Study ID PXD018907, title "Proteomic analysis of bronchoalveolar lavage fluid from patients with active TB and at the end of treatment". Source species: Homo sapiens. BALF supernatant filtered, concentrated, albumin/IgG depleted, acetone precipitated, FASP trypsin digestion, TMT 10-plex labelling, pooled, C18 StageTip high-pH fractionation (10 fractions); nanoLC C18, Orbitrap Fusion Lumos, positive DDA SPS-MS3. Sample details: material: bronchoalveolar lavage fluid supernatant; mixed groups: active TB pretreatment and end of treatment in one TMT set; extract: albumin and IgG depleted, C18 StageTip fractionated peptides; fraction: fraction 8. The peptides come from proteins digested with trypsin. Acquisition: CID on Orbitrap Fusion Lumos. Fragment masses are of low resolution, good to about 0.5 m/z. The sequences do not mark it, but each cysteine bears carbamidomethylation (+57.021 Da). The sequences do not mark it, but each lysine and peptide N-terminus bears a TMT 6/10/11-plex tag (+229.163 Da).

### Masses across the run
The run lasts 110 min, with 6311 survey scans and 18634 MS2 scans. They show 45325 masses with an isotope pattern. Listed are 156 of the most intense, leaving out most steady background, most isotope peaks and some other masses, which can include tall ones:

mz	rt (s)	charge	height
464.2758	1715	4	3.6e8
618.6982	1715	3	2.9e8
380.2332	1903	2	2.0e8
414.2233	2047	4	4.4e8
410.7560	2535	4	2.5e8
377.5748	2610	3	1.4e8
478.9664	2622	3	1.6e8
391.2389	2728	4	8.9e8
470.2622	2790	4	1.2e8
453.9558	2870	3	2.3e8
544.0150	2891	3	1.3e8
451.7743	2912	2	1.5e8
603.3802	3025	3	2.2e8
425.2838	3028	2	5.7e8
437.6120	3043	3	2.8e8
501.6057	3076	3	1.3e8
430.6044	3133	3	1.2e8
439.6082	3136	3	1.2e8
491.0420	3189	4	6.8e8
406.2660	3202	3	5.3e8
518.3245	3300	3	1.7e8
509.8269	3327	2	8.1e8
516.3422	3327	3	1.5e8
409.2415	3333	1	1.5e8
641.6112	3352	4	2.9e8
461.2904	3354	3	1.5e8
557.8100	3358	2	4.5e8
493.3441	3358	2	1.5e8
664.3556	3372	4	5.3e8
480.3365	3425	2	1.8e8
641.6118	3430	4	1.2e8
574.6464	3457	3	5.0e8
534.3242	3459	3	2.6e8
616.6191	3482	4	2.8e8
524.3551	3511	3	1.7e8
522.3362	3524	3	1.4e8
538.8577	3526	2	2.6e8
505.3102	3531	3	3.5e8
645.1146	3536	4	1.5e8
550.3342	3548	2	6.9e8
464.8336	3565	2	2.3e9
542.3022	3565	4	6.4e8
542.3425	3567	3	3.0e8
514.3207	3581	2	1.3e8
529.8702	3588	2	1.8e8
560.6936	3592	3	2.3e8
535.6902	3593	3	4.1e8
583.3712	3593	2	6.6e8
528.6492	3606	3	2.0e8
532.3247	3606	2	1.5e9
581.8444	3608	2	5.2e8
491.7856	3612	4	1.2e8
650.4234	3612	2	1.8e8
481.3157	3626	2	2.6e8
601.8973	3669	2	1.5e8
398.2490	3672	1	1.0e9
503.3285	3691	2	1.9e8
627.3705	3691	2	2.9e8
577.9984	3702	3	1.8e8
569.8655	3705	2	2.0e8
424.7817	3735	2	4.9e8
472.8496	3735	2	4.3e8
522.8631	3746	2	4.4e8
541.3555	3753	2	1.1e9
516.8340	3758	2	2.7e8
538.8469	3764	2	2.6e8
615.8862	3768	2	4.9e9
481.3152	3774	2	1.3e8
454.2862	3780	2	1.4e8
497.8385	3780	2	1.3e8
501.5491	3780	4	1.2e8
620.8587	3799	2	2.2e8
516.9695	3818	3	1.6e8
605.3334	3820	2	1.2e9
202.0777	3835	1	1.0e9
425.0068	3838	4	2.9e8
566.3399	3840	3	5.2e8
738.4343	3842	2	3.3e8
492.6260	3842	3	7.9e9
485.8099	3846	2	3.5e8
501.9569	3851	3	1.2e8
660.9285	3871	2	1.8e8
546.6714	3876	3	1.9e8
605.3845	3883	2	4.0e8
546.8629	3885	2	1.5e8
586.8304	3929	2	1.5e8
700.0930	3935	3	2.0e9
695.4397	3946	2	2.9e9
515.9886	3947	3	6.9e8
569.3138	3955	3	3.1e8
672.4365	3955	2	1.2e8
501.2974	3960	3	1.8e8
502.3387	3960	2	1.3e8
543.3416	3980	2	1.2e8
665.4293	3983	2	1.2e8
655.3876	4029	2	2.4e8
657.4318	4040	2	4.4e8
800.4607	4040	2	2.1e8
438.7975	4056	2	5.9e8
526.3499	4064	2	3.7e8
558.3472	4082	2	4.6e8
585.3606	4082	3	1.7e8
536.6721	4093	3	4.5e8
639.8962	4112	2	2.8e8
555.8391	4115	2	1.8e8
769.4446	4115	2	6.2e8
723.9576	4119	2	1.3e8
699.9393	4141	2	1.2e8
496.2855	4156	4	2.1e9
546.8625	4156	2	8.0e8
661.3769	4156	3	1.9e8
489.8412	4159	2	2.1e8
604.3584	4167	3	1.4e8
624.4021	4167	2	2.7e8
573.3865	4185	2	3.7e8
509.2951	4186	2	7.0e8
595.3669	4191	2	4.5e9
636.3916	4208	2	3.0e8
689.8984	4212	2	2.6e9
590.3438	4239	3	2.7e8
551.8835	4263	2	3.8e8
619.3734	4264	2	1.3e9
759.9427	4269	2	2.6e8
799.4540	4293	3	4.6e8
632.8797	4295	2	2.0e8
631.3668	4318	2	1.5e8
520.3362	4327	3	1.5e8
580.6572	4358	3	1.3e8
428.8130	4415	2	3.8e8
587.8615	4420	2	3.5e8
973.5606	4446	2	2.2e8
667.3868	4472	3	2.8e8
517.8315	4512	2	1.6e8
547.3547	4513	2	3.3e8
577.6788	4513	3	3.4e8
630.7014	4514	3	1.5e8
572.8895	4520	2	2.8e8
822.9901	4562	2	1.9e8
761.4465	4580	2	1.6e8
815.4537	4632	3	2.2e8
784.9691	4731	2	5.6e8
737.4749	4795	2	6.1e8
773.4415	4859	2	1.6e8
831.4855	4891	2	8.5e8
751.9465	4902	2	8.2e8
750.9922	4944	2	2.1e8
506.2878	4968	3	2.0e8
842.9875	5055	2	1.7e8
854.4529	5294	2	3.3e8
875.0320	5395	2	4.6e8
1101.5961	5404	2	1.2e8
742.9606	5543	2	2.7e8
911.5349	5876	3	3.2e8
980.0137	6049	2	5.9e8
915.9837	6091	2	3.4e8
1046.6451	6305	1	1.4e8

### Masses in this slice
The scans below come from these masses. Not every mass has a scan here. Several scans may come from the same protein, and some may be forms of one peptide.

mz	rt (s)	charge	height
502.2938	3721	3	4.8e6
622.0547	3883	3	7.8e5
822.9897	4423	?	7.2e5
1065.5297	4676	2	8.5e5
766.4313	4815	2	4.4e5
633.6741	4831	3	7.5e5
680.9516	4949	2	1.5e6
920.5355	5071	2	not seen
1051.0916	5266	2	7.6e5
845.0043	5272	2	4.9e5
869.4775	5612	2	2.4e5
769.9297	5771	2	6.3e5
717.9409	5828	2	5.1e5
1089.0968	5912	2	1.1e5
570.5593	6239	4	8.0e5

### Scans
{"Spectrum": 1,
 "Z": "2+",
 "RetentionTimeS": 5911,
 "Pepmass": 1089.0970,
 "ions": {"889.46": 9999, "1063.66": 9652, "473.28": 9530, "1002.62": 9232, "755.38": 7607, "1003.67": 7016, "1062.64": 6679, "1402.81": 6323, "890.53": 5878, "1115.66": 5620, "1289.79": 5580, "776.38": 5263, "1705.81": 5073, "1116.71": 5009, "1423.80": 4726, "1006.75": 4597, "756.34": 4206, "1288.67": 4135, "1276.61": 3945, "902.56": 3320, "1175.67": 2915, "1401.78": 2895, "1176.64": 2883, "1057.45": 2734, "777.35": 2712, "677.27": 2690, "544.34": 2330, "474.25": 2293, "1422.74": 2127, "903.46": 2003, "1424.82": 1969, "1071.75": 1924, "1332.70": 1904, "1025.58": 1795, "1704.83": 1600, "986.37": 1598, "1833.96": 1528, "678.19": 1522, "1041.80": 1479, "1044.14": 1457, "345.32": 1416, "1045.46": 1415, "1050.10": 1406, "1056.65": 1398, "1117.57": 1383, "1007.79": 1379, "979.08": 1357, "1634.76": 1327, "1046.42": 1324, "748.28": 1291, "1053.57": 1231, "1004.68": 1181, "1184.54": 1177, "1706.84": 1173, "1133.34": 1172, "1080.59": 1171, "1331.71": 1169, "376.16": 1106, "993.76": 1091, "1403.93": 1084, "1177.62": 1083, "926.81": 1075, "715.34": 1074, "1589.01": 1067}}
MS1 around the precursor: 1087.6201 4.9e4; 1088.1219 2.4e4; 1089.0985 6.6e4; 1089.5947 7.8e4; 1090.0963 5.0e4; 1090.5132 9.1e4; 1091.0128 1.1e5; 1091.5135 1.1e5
Possible identities:
1. DNMSVILICFPNAPK - secure
From: Protein phosphatase 1A (PPM1A, P35813)
Explained peaks:
* 345.32 = b_1
* 376.16 = y_1
* 473.28 = y_2
* 474.25 = y_2 M+1
* 544.34 = y_3
* 677.27 = b_4
* 678.19 = b_4 M+1
* 755.38 = y_5
* 756.34 = y_5 M+1
* 776.38 = b_5
* 777.35 = b_5 M+1
* 889.46 = b_6
* 890.53 = b_6 M+1
* 902.56 = y_6
* 903.46 = y_6 M+1
* 1002.62 = b_7
* 1003.67 = b_7 M+1
* 1045.46 = y_7-NH3
* 1062.64 = y_7
* 1115.66 = b_8
* 1116.71 = b_8 M+1
* 1175.67 = y_8
* 1288.67 = y_9
* 1401.78 = y_10
* 1422.74 = b_10
* 1704.83 = b_13

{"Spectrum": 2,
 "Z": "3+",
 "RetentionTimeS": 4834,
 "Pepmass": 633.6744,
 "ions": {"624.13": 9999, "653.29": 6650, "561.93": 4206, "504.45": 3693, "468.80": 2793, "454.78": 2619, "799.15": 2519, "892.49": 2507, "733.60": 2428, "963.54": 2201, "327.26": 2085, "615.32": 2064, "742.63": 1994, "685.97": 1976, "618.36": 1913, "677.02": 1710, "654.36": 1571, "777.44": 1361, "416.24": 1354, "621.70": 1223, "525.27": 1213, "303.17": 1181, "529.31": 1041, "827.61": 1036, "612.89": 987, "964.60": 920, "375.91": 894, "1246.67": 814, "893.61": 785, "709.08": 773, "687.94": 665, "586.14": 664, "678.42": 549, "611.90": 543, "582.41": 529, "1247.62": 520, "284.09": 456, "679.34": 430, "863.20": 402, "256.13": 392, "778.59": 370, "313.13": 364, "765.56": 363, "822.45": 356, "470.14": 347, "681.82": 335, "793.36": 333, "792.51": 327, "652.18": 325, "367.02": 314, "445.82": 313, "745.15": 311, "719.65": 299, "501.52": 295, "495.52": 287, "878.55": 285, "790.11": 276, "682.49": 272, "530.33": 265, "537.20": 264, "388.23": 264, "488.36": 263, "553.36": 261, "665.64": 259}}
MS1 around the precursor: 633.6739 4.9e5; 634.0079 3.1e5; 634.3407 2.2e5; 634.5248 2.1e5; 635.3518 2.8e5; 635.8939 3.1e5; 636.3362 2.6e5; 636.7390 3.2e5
Possible identities:
1. HSAQPWADFTLLGAR - secure
From: Osteoclast-associated immunoglobulin-like receptor (OSCAR, Q8IYS5)
Explained peaks:
* 303.17 = y_3
* 327.26 = b_4 2+
* 375.91 = b_5 2+
* 416.24 = y_4
* 468.80 = b_6 2+
* 504.45 = b_7 2+
* 525.27 = b_3
* 529.31 = y_5
* 530.33 = y_5 M+1
* 561.93 = b_8 2+
* 615.32 = y_11-NH3 2+ or y_11-H2O 2+
* 624.13 = y_11 2+
* 653.29 = b_4
* 654.36 = b_4 M+1
* 677.02 = b_10-H2O 2+
* 685.97 = b_10 2+
* 687.94 = y_12 2+
* 733.60 = b_11-H2O 2+
* 742.63 = b_11 2+
* 777.44 = y_7
* 778.59 = y_7 M+1
* 799.15 = b_12 2+
* 827.61 = b_13 2+
* 892.49 = y_8
* 893.61 = y_8 M+1
* 963.54 = y_9
* 964.60 = y_9 M+1
* 1246.67 = y_11
* 1247.62 = y_11 M+1

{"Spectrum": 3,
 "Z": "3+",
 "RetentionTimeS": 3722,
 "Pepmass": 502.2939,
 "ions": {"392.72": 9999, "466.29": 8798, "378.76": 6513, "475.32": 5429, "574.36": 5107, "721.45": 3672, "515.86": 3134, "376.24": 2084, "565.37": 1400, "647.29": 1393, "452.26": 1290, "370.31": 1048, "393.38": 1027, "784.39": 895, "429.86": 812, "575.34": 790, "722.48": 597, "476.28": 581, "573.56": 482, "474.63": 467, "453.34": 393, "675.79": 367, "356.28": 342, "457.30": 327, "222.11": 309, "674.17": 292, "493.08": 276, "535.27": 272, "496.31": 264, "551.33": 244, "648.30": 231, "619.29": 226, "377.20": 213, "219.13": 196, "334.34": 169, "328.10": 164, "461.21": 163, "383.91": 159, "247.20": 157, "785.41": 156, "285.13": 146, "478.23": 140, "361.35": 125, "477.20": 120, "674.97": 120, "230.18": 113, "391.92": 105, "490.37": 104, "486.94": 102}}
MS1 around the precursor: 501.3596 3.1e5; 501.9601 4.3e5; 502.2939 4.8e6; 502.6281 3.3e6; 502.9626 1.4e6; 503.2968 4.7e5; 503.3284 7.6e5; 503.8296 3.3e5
Possible identities:
1. SSGWHFVVK - secure
From: Complement component C7 (C7, P10643)
Explained peaks:
* 376.24 = y_1
* 377.20 = y_1 M+1
* 392.72 = b_5 2+
* 429.86 = y_5 2+
* 466.29 = b_6 2+
* 475.32 = y_2
* 476.28 = y_2 M+1
* 496.31 = prec-H2O 3+
* 515.86 = b_7 2+
* 551.33 = y_7 2+
* 565.37 = b_8 2+
* 574.36 = y_3
* 575.34 = y_3 M+1
* 647.29 = b_4
* 648.30 = b_4 M+1
* 721.45 = y_4
* 722.48 = y_4 M+1
* 784.39 = b_5
* 785.41 = b_5 M+1

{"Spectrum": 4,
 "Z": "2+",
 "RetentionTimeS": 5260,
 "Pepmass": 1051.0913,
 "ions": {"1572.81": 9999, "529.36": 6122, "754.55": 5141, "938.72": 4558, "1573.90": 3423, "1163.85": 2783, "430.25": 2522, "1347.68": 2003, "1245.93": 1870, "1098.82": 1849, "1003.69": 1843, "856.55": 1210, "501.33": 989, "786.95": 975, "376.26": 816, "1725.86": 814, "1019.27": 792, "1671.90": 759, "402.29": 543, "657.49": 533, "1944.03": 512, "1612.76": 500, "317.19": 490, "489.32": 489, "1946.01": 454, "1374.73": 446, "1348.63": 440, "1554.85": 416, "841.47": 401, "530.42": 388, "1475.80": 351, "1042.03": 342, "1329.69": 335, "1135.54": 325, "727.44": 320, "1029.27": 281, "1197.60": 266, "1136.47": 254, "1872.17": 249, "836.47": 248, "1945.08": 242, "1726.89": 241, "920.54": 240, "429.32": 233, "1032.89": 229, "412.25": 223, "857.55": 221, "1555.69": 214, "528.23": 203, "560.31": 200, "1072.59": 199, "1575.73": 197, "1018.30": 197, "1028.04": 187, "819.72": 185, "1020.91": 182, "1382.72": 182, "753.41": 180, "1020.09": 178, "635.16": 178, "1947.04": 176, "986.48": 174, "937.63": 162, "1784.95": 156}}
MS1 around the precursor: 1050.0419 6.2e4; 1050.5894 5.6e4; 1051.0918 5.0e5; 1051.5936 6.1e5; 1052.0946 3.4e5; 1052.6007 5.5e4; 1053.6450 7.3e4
Possible identities:
1. SLVPTEFCPSPPALK - secure
From: Complement component C7 (C7, P10643)
Explained peaks:
* 317.19 = b_1
* 376.26 = y_1
* 402.29 = a_2
* 412.25 = b_2-H2O
* 430.25 = b_2
* 489.32 = y_2
* 501.33 = a_3
* 529.36 = b_3
* 530.42 = b_3 M+1
* 560.31 = y_3
* 657.49 = y_4
* 727.44 = b_5
* 754.55 = y_5
* 786.95 = y_12 2+
* 836.47 = y_13 2+
* 841.47 = y_6
* 856.55 = b_6
* 857.55 = b_6 M+1
* 920.54 = y_7-H2O
* 938.72 = y_7
* 1003.69 = b_7
* 1042.03 = prec-H2O 2+
* 1135.54 = a_8
* 1329.69 = b_10-H2O
* 1347.68 = b_10
* 1348.63 = b_10 M+1
* 1374.73 = y_10
* 1475.80 = y_11
* 1554.85 = y_12-H2O
* 1555.69 = y_12-H2O M+1
* 1572.81 = y_12
* 1573.90 = y_12 M+1
* 1612.76 = b_13
* 1671.90 = y_13
* 1725.86 = b_14
* 1726.89 = b_14 M+1
* 1784.95 = y_14

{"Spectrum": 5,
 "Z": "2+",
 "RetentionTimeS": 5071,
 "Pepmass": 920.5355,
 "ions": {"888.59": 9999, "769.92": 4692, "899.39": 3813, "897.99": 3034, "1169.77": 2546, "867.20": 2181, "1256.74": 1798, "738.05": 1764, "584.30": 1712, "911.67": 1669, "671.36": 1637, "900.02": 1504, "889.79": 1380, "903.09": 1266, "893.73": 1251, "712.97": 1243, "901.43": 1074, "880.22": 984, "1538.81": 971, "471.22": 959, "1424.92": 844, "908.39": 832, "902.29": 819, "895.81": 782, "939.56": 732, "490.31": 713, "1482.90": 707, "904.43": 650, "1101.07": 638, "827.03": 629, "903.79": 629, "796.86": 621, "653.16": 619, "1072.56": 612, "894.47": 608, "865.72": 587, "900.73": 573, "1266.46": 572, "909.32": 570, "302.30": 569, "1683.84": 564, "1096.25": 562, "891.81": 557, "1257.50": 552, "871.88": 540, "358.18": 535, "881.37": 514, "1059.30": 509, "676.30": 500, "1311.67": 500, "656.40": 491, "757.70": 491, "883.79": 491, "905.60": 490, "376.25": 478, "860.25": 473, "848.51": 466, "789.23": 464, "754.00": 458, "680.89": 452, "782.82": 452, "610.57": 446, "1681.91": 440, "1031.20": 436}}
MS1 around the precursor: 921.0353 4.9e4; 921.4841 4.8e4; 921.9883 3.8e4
Possible identities:
1. QLLSPGNPQGAFLIR - secure
From: Tyrosine-protein kinase Fgr (FGR, P09769)
Explained peaks:
* 358.18 = b_1
* 471.22 = b_2
* 584.30 = b_3
* 671.36 = b_4
* 676.30 = y_6
* 901.43 = y_8
* 911.67 = prec-H2O 2+
* 939.56 = b_7
* 1072.56 = y_10
* 1169.77 = y_11
* 1256.74 = y_12
* 1482.90 = y_14

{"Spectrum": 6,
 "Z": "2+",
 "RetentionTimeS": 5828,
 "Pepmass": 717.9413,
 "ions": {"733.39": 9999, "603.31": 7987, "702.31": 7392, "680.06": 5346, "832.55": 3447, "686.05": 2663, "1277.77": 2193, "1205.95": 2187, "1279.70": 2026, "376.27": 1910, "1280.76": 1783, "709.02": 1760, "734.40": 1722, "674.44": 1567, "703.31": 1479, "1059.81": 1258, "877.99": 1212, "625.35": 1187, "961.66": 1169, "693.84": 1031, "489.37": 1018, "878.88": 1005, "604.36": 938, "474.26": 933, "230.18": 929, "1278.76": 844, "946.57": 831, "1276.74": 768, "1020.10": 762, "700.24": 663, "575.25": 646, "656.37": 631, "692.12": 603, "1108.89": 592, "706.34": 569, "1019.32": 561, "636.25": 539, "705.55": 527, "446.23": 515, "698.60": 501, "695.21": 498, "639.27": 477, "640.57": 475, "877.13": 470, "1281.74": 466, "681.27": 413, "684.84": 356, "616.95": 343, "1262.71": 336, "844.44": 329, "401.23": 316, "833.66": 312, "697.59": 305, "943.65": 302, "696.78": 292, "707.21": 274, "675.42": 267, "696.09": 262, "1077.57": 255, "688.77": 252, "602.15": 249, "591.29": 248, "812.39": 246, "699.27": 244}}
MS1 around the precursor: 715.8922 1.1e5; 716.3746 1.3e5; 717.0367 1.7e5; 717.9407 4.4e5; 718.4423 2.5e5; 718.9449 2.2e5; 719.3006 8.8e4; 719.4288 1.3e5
Possible identities:
1. PFEVPFLK - secure
From: ADP-sugar pyrophosphatase (NUDT5, Q9UKK9)
Explained peaks:
* 376.27 = y_1
* 446.23 = a_2
* 474.26 = b_2
* 489.37 = y_2
* 575.25 = a_3
* 603.31 = b_3
* 604.36 = b_3 M+1
* 674.44 = a_4
* 702.31 = b_4
* 703.31 = b_4 M+1
* 709.02 = prec-H2O 2+
* 733.39 = y_4
* 734.40 = y_4 M+1
* 832.55 = y_5
* 833.66 = y_5 M+1
* 943.65 = y_6-H2O
* 946.57 = b_6
* 961.66 = y_6

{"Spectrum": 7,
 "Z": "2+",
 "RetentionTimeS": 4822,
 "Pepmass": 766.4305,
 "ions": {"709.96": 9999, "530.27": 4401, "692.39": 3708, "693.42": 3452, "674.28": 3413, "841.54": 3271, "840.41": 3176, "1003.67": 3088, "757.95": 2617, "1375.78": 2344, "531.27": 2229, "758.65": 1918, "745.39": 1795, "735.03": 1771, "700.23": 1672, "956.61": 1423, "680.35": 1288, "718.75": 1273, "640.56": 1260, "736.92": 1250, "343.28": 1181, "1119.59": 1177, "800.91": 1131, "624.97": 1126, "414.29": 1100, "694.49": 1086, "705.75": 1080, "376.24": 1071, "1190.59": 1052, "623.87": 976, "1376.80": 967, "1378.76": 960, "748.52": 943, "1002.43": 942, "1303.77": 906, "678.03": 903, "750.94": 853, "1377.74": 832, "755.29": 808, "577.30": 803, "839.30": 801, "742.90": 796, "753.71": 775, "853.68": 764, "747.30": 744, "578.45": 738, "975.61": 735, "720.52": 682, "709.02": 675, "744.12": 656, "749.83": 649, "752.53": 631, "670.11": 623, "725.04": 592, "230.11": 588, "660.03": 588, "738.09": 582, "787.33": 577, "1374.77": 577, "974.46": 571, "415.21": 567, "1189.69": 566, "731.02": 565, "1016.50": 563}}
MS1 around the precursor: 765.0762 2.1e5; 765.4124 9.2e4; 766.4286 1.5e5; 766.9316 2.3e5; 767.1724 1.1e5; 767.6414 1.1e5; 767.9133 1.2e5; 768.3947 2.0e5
Possible identities:
1. LAYDFYPGK - secure
From: Zinc-alpha-2-glycoprotein (AZGP1, P25311)
Explained peaks:
* 343.28 = b_1
* 376.24 = y_1
* 414.29 = b_2
* 530.27 = y_3
* 577.30 = b_3
* 674.28 = b_4-H2O
* 692.39 = b_4
* 693.42 = y_4
* 694.49 = y_4 M+1
* 840.41 = y_5
* 974.46 = a_6
* 1002.43 = b_6
* 1189.69 = y_8

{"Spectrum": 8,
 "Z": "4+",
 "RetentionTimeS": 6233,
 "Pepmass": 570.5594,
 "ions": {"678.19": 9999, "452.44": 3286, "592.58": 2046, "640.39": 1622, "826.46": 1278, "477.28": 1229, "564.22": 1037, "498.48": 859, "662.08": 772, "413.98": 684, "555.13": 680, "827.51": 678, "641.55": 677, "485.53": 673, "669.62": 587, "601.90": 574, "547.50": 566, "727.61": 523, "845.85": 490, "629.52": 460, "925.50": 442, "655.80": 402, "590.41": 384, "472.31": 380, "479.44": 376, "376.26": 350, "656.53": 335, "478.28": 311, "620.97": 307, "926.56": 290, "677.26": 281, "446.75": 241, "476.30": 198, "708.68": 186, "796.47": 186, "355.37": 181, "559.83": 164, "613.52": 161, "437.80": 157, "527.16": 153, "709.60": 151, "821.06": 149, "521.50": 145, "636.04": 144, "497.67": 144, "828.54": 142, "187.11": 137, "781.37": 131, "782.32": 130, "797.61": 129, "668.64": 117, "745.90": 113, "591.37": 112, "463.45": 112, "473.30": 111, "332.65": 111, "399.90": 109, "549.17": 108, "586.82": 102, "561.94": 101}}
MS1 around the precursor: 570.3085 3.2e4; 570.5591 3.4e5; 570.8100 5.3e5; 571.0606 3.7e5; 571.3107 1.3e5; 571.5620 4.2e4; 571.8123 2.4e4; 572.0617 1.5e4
Possible identities: unknown

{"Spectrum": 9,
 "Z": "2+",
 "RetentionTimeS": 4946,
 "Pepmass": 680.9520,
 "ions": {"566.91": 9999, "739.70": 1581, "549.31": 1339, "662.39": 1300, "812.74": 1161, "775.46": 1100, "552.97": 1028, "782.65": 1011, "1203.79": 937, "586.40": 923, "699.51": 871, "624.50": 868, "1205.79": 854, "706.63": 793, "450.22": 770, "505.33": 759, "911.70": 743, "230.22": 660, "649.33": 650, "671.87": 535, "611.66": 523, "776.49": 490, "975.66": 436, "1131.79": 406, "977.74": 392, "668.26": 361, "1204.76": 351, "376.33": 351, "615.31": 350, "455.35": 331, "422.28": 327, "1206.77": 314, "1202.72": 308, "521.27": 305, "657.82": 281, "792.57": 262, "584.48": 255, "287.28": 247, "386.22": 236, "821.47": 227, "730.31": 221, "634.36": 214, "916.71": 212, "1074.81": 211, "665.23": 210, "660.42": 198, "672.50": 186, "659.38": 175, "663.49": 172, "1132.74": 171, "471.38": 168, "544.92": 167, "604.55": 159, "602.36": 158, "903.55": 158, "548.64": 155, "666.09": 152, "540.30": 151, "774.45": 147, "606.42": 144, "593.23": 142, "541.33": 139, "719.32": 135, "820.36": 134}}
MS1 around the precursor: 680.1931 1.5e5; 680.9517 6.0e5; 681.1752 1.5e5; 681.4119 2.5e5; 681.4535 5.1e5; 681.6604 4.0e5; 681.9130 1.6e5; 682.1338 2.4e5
Possible identities:
1. GYVIIKPL - secure
From: Serum amyloid P-component (APCS, P02743)
Explained peaks:
* 287.28 = b_1
* 422.28 = a_2
* 450.22 = b_2
* 521.27 = a_3
* 549.31 = b_3
* 566.91 = b_6 2+
* 586.40 = y_3
* 634.36 = a_4
* 662.39 = b_4
* 663.49 = b_4 M+1
* 699.51 = y_4
* 775.46 = b_5
* 776.49 = b_5 M+1
* 812.74 = y_5
* 911.70 = y_6
* 1074.81 = y_7

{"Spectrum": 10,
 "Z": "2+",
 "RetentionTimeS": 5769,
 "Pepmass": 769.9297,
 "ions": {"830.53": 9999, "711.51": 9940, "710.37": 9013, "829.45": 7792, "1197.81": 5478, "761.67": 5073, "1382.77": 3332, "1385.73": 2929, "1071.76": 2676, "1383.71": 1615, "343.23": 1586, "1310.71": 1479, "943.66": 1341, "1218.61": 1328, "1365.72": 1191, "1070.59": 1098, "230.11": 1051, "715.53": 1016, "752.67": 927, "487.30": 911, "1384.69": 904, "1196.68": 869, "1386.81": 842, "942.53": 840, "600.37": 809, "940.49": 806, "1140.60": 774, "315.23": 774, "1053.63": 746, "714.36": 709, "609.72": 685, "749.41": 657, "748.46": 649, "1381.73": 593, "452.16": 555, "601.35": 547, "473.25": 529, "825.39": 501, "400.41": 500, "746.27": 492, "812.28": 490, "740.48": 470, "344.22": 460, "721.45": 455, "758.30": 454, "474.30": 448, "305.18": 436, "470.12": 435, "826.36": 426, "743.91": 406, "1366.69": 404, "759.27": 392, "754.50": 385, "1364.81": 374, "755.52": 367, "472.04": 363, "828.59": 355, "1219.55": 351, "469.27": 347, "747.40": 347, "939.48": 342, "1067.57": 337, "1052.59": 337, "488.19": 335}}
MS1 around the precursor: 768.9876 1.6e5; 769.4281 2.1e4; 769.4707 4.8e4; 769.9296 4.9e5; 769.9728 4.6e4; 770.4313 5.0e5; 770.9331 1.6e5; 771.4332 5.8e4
Possible identities:
1. LGSLNDLQFFR - secure
From: Zinc-alpha-2-glycoprotein (AZGP1, P25311)
Explained peaks:
* 305.18 = y_2-NH3
* 315.23 = a_1
* 343.23 = b_1
* 400.41 = b_2
* 452.16 = y_3-NH3
* 487.30 = b_3
* 488.19 = b_3 M+1
* 600.37 = b_4
* 710.37 = y_5
* 714.36 = b_5
* 825.39 = y_6
* 829.45 = b_6
* 939.48 = y_7
* 942.53 = b_7
* 1053.63 = b_8-NH3
* 1070.59 = b_8
* 1196.68 = y_10
* 1364.81 = b_10

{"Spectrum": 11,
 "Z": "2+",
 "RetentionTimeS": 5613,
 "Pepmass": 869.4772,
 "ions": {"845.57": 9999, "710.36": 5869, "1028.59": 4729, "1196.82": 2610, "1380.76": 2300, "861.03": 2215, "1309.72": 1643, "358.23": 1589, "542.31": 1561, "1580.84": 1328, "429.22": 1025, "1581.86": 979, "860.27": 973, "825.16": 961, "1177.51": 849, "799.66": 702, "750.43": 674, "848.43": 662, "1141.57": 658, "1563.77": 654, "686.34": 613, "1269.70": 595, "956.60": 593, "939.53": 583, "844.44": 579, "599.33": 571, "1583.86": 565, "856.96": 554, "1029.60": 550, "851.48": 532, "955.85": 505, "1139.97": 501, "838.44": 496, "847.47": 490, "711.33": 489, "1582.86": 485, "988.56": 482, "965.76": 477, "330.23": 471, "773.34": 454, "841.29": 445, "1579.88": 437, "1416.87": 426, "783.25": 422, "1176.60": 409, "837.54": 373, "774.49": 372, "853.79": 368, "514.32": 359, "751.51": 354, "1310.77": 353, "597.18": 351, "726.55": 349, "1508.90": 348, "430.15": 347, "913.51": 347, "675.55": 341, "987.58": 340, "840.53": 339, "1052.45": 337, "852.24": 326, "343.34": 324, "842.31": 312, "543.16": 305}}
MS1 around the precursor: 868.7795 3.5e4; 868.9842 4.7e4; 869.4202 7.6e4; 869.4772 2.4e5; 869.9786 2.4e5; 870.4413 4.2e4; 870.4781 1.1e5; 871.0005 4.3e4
Compared with scan 10, this peptide measures about 199.10 Da heavier. Shared peaks include that scan's y_5 and y_7. Shifted by that mass: scan 10's b_1 to 542.31 (b_3 here), b_2 to 599.33 (b_4 here), b_3 to 686.34 (b_5 here), b_5 to 913.51 (b_7 here), b_6 to 1028.59 (b_8 here).
Possible identities:
1. QALGSLNDLQFFR - secure
From: Zinc-alpha-2-glycoprotein (AZGP1, P25311)
Explained peaks:
* 330.23 = a_1
* 358.23 = b_1
* 429.22 = b_2
* 430.15 = b_2 M+1
* 514.32 = a_3
* 542.31 = b_3
* 543.16 = b_3 M+1
* 597.18 = y_4
* 599.33 = b_4
* 686.34 = b_5
* 710.36 = y_5
* 711.33 = y_5 M+1
* 860.27 = prec-H2O 2+
* 913.51 = b_7
* 939.53 = y_7
* 1028.59 = b_8
* 1029.60 = b_8 M+1
* 1141.57 = b_9
* 1269.70 = b_10
* 1309.72 = y_11
* 1310.77 = y_11 M+1
* 1380.76 = y_12
* 1416.87 = b_11
* 1563.77 = b_12

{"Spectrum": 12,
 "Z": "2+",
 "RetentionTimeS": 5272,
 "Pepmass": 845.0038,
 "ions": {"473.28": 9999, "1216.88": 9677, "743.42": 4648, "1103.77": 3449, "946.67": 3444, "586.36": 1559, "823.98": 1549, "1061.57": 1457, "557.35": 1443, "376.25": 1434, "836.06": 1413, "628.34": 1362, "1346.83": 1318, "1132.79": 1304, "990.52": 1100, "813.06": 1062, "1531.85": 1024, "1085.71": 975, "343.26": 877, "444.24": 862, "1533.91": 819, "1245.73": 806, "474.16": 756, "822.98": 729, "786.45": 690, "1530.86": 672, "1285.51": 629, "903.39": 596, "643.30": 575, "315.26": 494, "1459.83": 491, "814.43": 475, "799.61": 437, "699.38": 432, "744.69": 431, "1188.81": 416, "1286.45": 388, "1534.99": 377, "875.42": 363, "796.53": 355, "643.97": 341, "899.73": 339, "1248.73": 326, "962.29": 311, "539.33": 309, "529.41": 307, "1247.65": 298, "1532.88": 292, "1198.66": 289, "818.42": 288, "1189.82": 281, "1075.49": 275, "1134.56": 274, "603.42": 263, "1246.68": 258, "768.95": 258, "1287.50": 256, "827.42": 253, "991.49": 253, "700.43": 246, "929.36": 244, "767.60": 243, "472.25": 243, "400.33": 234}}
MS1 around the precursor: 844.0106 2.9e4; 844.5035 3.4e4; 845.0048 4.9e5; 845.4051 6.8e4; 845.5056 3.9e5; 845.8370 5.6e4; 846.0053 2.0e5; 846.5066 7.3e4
Possible identities:
1. LTLADCSLLPK - secure
From: Chloride intracellular channel protein 2 (CLIC2, O15247) (or a close relative)
Explained peaks:
* 315.26 = a_1
* 343.26 = b_1
* 376.25 = y_1
* 444.24 = b_2
* 473.28 = y_2
* 474.16 = y_2 M+1
* 529.41 = a_3
* 539.33 = b_3-H2O
* 557.35 = b_3
* 586.36 = y_3
* 628.34 = b_4
* 699.38 = y_4
* 700.43 = y_4 M+1
* 743.42 = b_5
* 786.45 = y_5
* 836.06 = prec-H2O 2+
* 875.42 = a_6
* 903.39 = b_6
* 946.67 = y_6
* 990.52 = b_7
* 991.49 = b_7 M+1
* 1061.57 = y_7
* 1085.71 = b_8-H2O
* 1103.77 = b_8
* 1132.79 = y_8
* 1198.66 = b_9-H2O
* 1245.73 = y_9
* 1246.68 = y_9 M+1
* 1346.83 = y_10

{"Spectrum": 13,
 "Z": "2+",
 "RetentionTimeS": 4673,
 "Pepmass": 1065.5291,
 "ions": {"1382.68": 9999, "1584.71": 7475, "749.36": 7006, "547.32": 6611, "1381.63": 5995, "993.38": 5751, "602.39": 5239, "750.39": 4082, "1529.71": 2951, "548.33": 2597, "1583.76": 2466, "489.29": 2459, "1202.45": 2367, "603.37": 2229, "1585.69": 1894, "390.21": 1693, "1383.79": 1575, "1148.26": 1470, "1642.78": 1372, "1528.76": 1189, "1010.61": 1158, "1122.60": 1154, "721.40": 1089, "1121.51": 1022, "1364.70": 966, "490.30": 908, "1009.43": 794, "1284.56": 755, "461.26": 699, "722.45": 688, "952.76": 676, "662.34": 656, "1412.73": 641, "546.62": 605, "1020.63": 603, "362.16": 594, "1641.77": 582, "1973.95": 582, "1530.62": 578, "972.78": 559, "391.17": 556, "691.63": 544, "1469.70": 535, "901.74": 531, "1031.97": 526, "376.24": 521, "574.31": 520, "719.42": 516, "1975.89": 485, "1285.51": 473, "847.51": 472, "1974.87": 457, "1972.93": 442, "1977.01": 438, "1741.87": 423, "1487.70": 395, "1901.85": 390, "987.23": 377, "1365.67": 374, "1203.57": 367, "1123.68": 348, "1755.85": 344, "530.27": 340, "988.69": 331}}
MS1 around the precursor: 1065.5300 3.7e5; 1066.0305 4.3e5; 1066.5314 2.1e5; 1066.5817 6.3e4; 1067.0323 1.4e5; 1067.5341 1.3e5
Possible identities:
1. CVLFPYGGCQGN(deam)GNK - secure
From: Protein AMBP (AMBP, P02760)
Explained peaks:
* 362.16 = a_1
* 376.24 = y_1
* 390.21 = b_1
* 391.17 = b_1 M+1
* 461.26 = a_2
* 489.29 = b_2
* 490.30 = y_2
* 530.27 = y_3-NH3
* 547.32 = y_3
* 548.33 = y_3 M+1
* 574.31 = a_3
* 602.39 = b_3
* 603.37 = b_3 M+1
* 662.34 = y_4
* 719.42 = y_5
* 721.40 = a_4
* 749.36 = b_4
* 750.39 = b_4 M+1
* 847.51 = y_6
* 1009.43 = b_6
* 1121.51 = y_9
* 1284.56 = y_10
* 1285.51 = y_10 M+1
* 1364.70 = y_11-NH3
* 1365.67 = y_11-NH3 M+1
* 1381.63 = y_11
* 1528.76 = y_12
* 1583.76 = b_12
* 1641.77 = y_13

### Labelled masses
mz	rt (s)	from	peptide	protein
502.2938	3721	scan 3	SSGWHFVVK	C7
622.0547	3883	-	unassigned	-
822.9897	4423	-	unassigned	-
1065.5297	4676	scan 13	CVLFPYGGCQGN(deam)GNK	AMBP
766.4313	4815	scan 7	LAYDFYPGK	AZGP1
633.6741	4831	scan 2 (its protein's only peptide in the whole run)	HSAQPWADFTLLGAR	OSCAR (rests on one peptide)
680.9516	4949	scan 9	GYVIIKPL	APCS
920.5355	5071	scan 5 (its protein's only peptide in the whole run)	QLLSPGNPQGAFLIR	FGR (rests on one peptide)
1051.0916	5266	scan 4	SLVPTEFCPSPPALK	C7
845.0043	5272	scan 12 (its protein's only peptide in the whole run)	LTLADCSLLPK	CLIC2 (or a close relative) (rests on one peptide)
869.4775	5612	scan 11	QALGSLNDLQFFR	AZGP1
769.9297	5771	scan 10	LGSLNDLQFFR	AZGP1
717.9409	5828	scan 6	PFEVPFLK	NUDT5
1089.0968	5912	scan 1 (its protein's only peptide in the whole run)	DNMSVILICFPNAPK	PPM1A (rests on one peptide)
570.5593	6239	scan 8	unassigned	-

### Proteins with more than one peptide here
- Scans 3 and 4: 2 peptides of Complement component C7 (C7, P10643). These scans cover residues 339-347 and 564-578 of its 843 residues.
- Scans 7, 10 and 11: 3 peptides of Zinc-alpha-2-glycoprotein (AZGP1, P25311). These scans cover residues 48-60 and 226-234 of its 298 residues.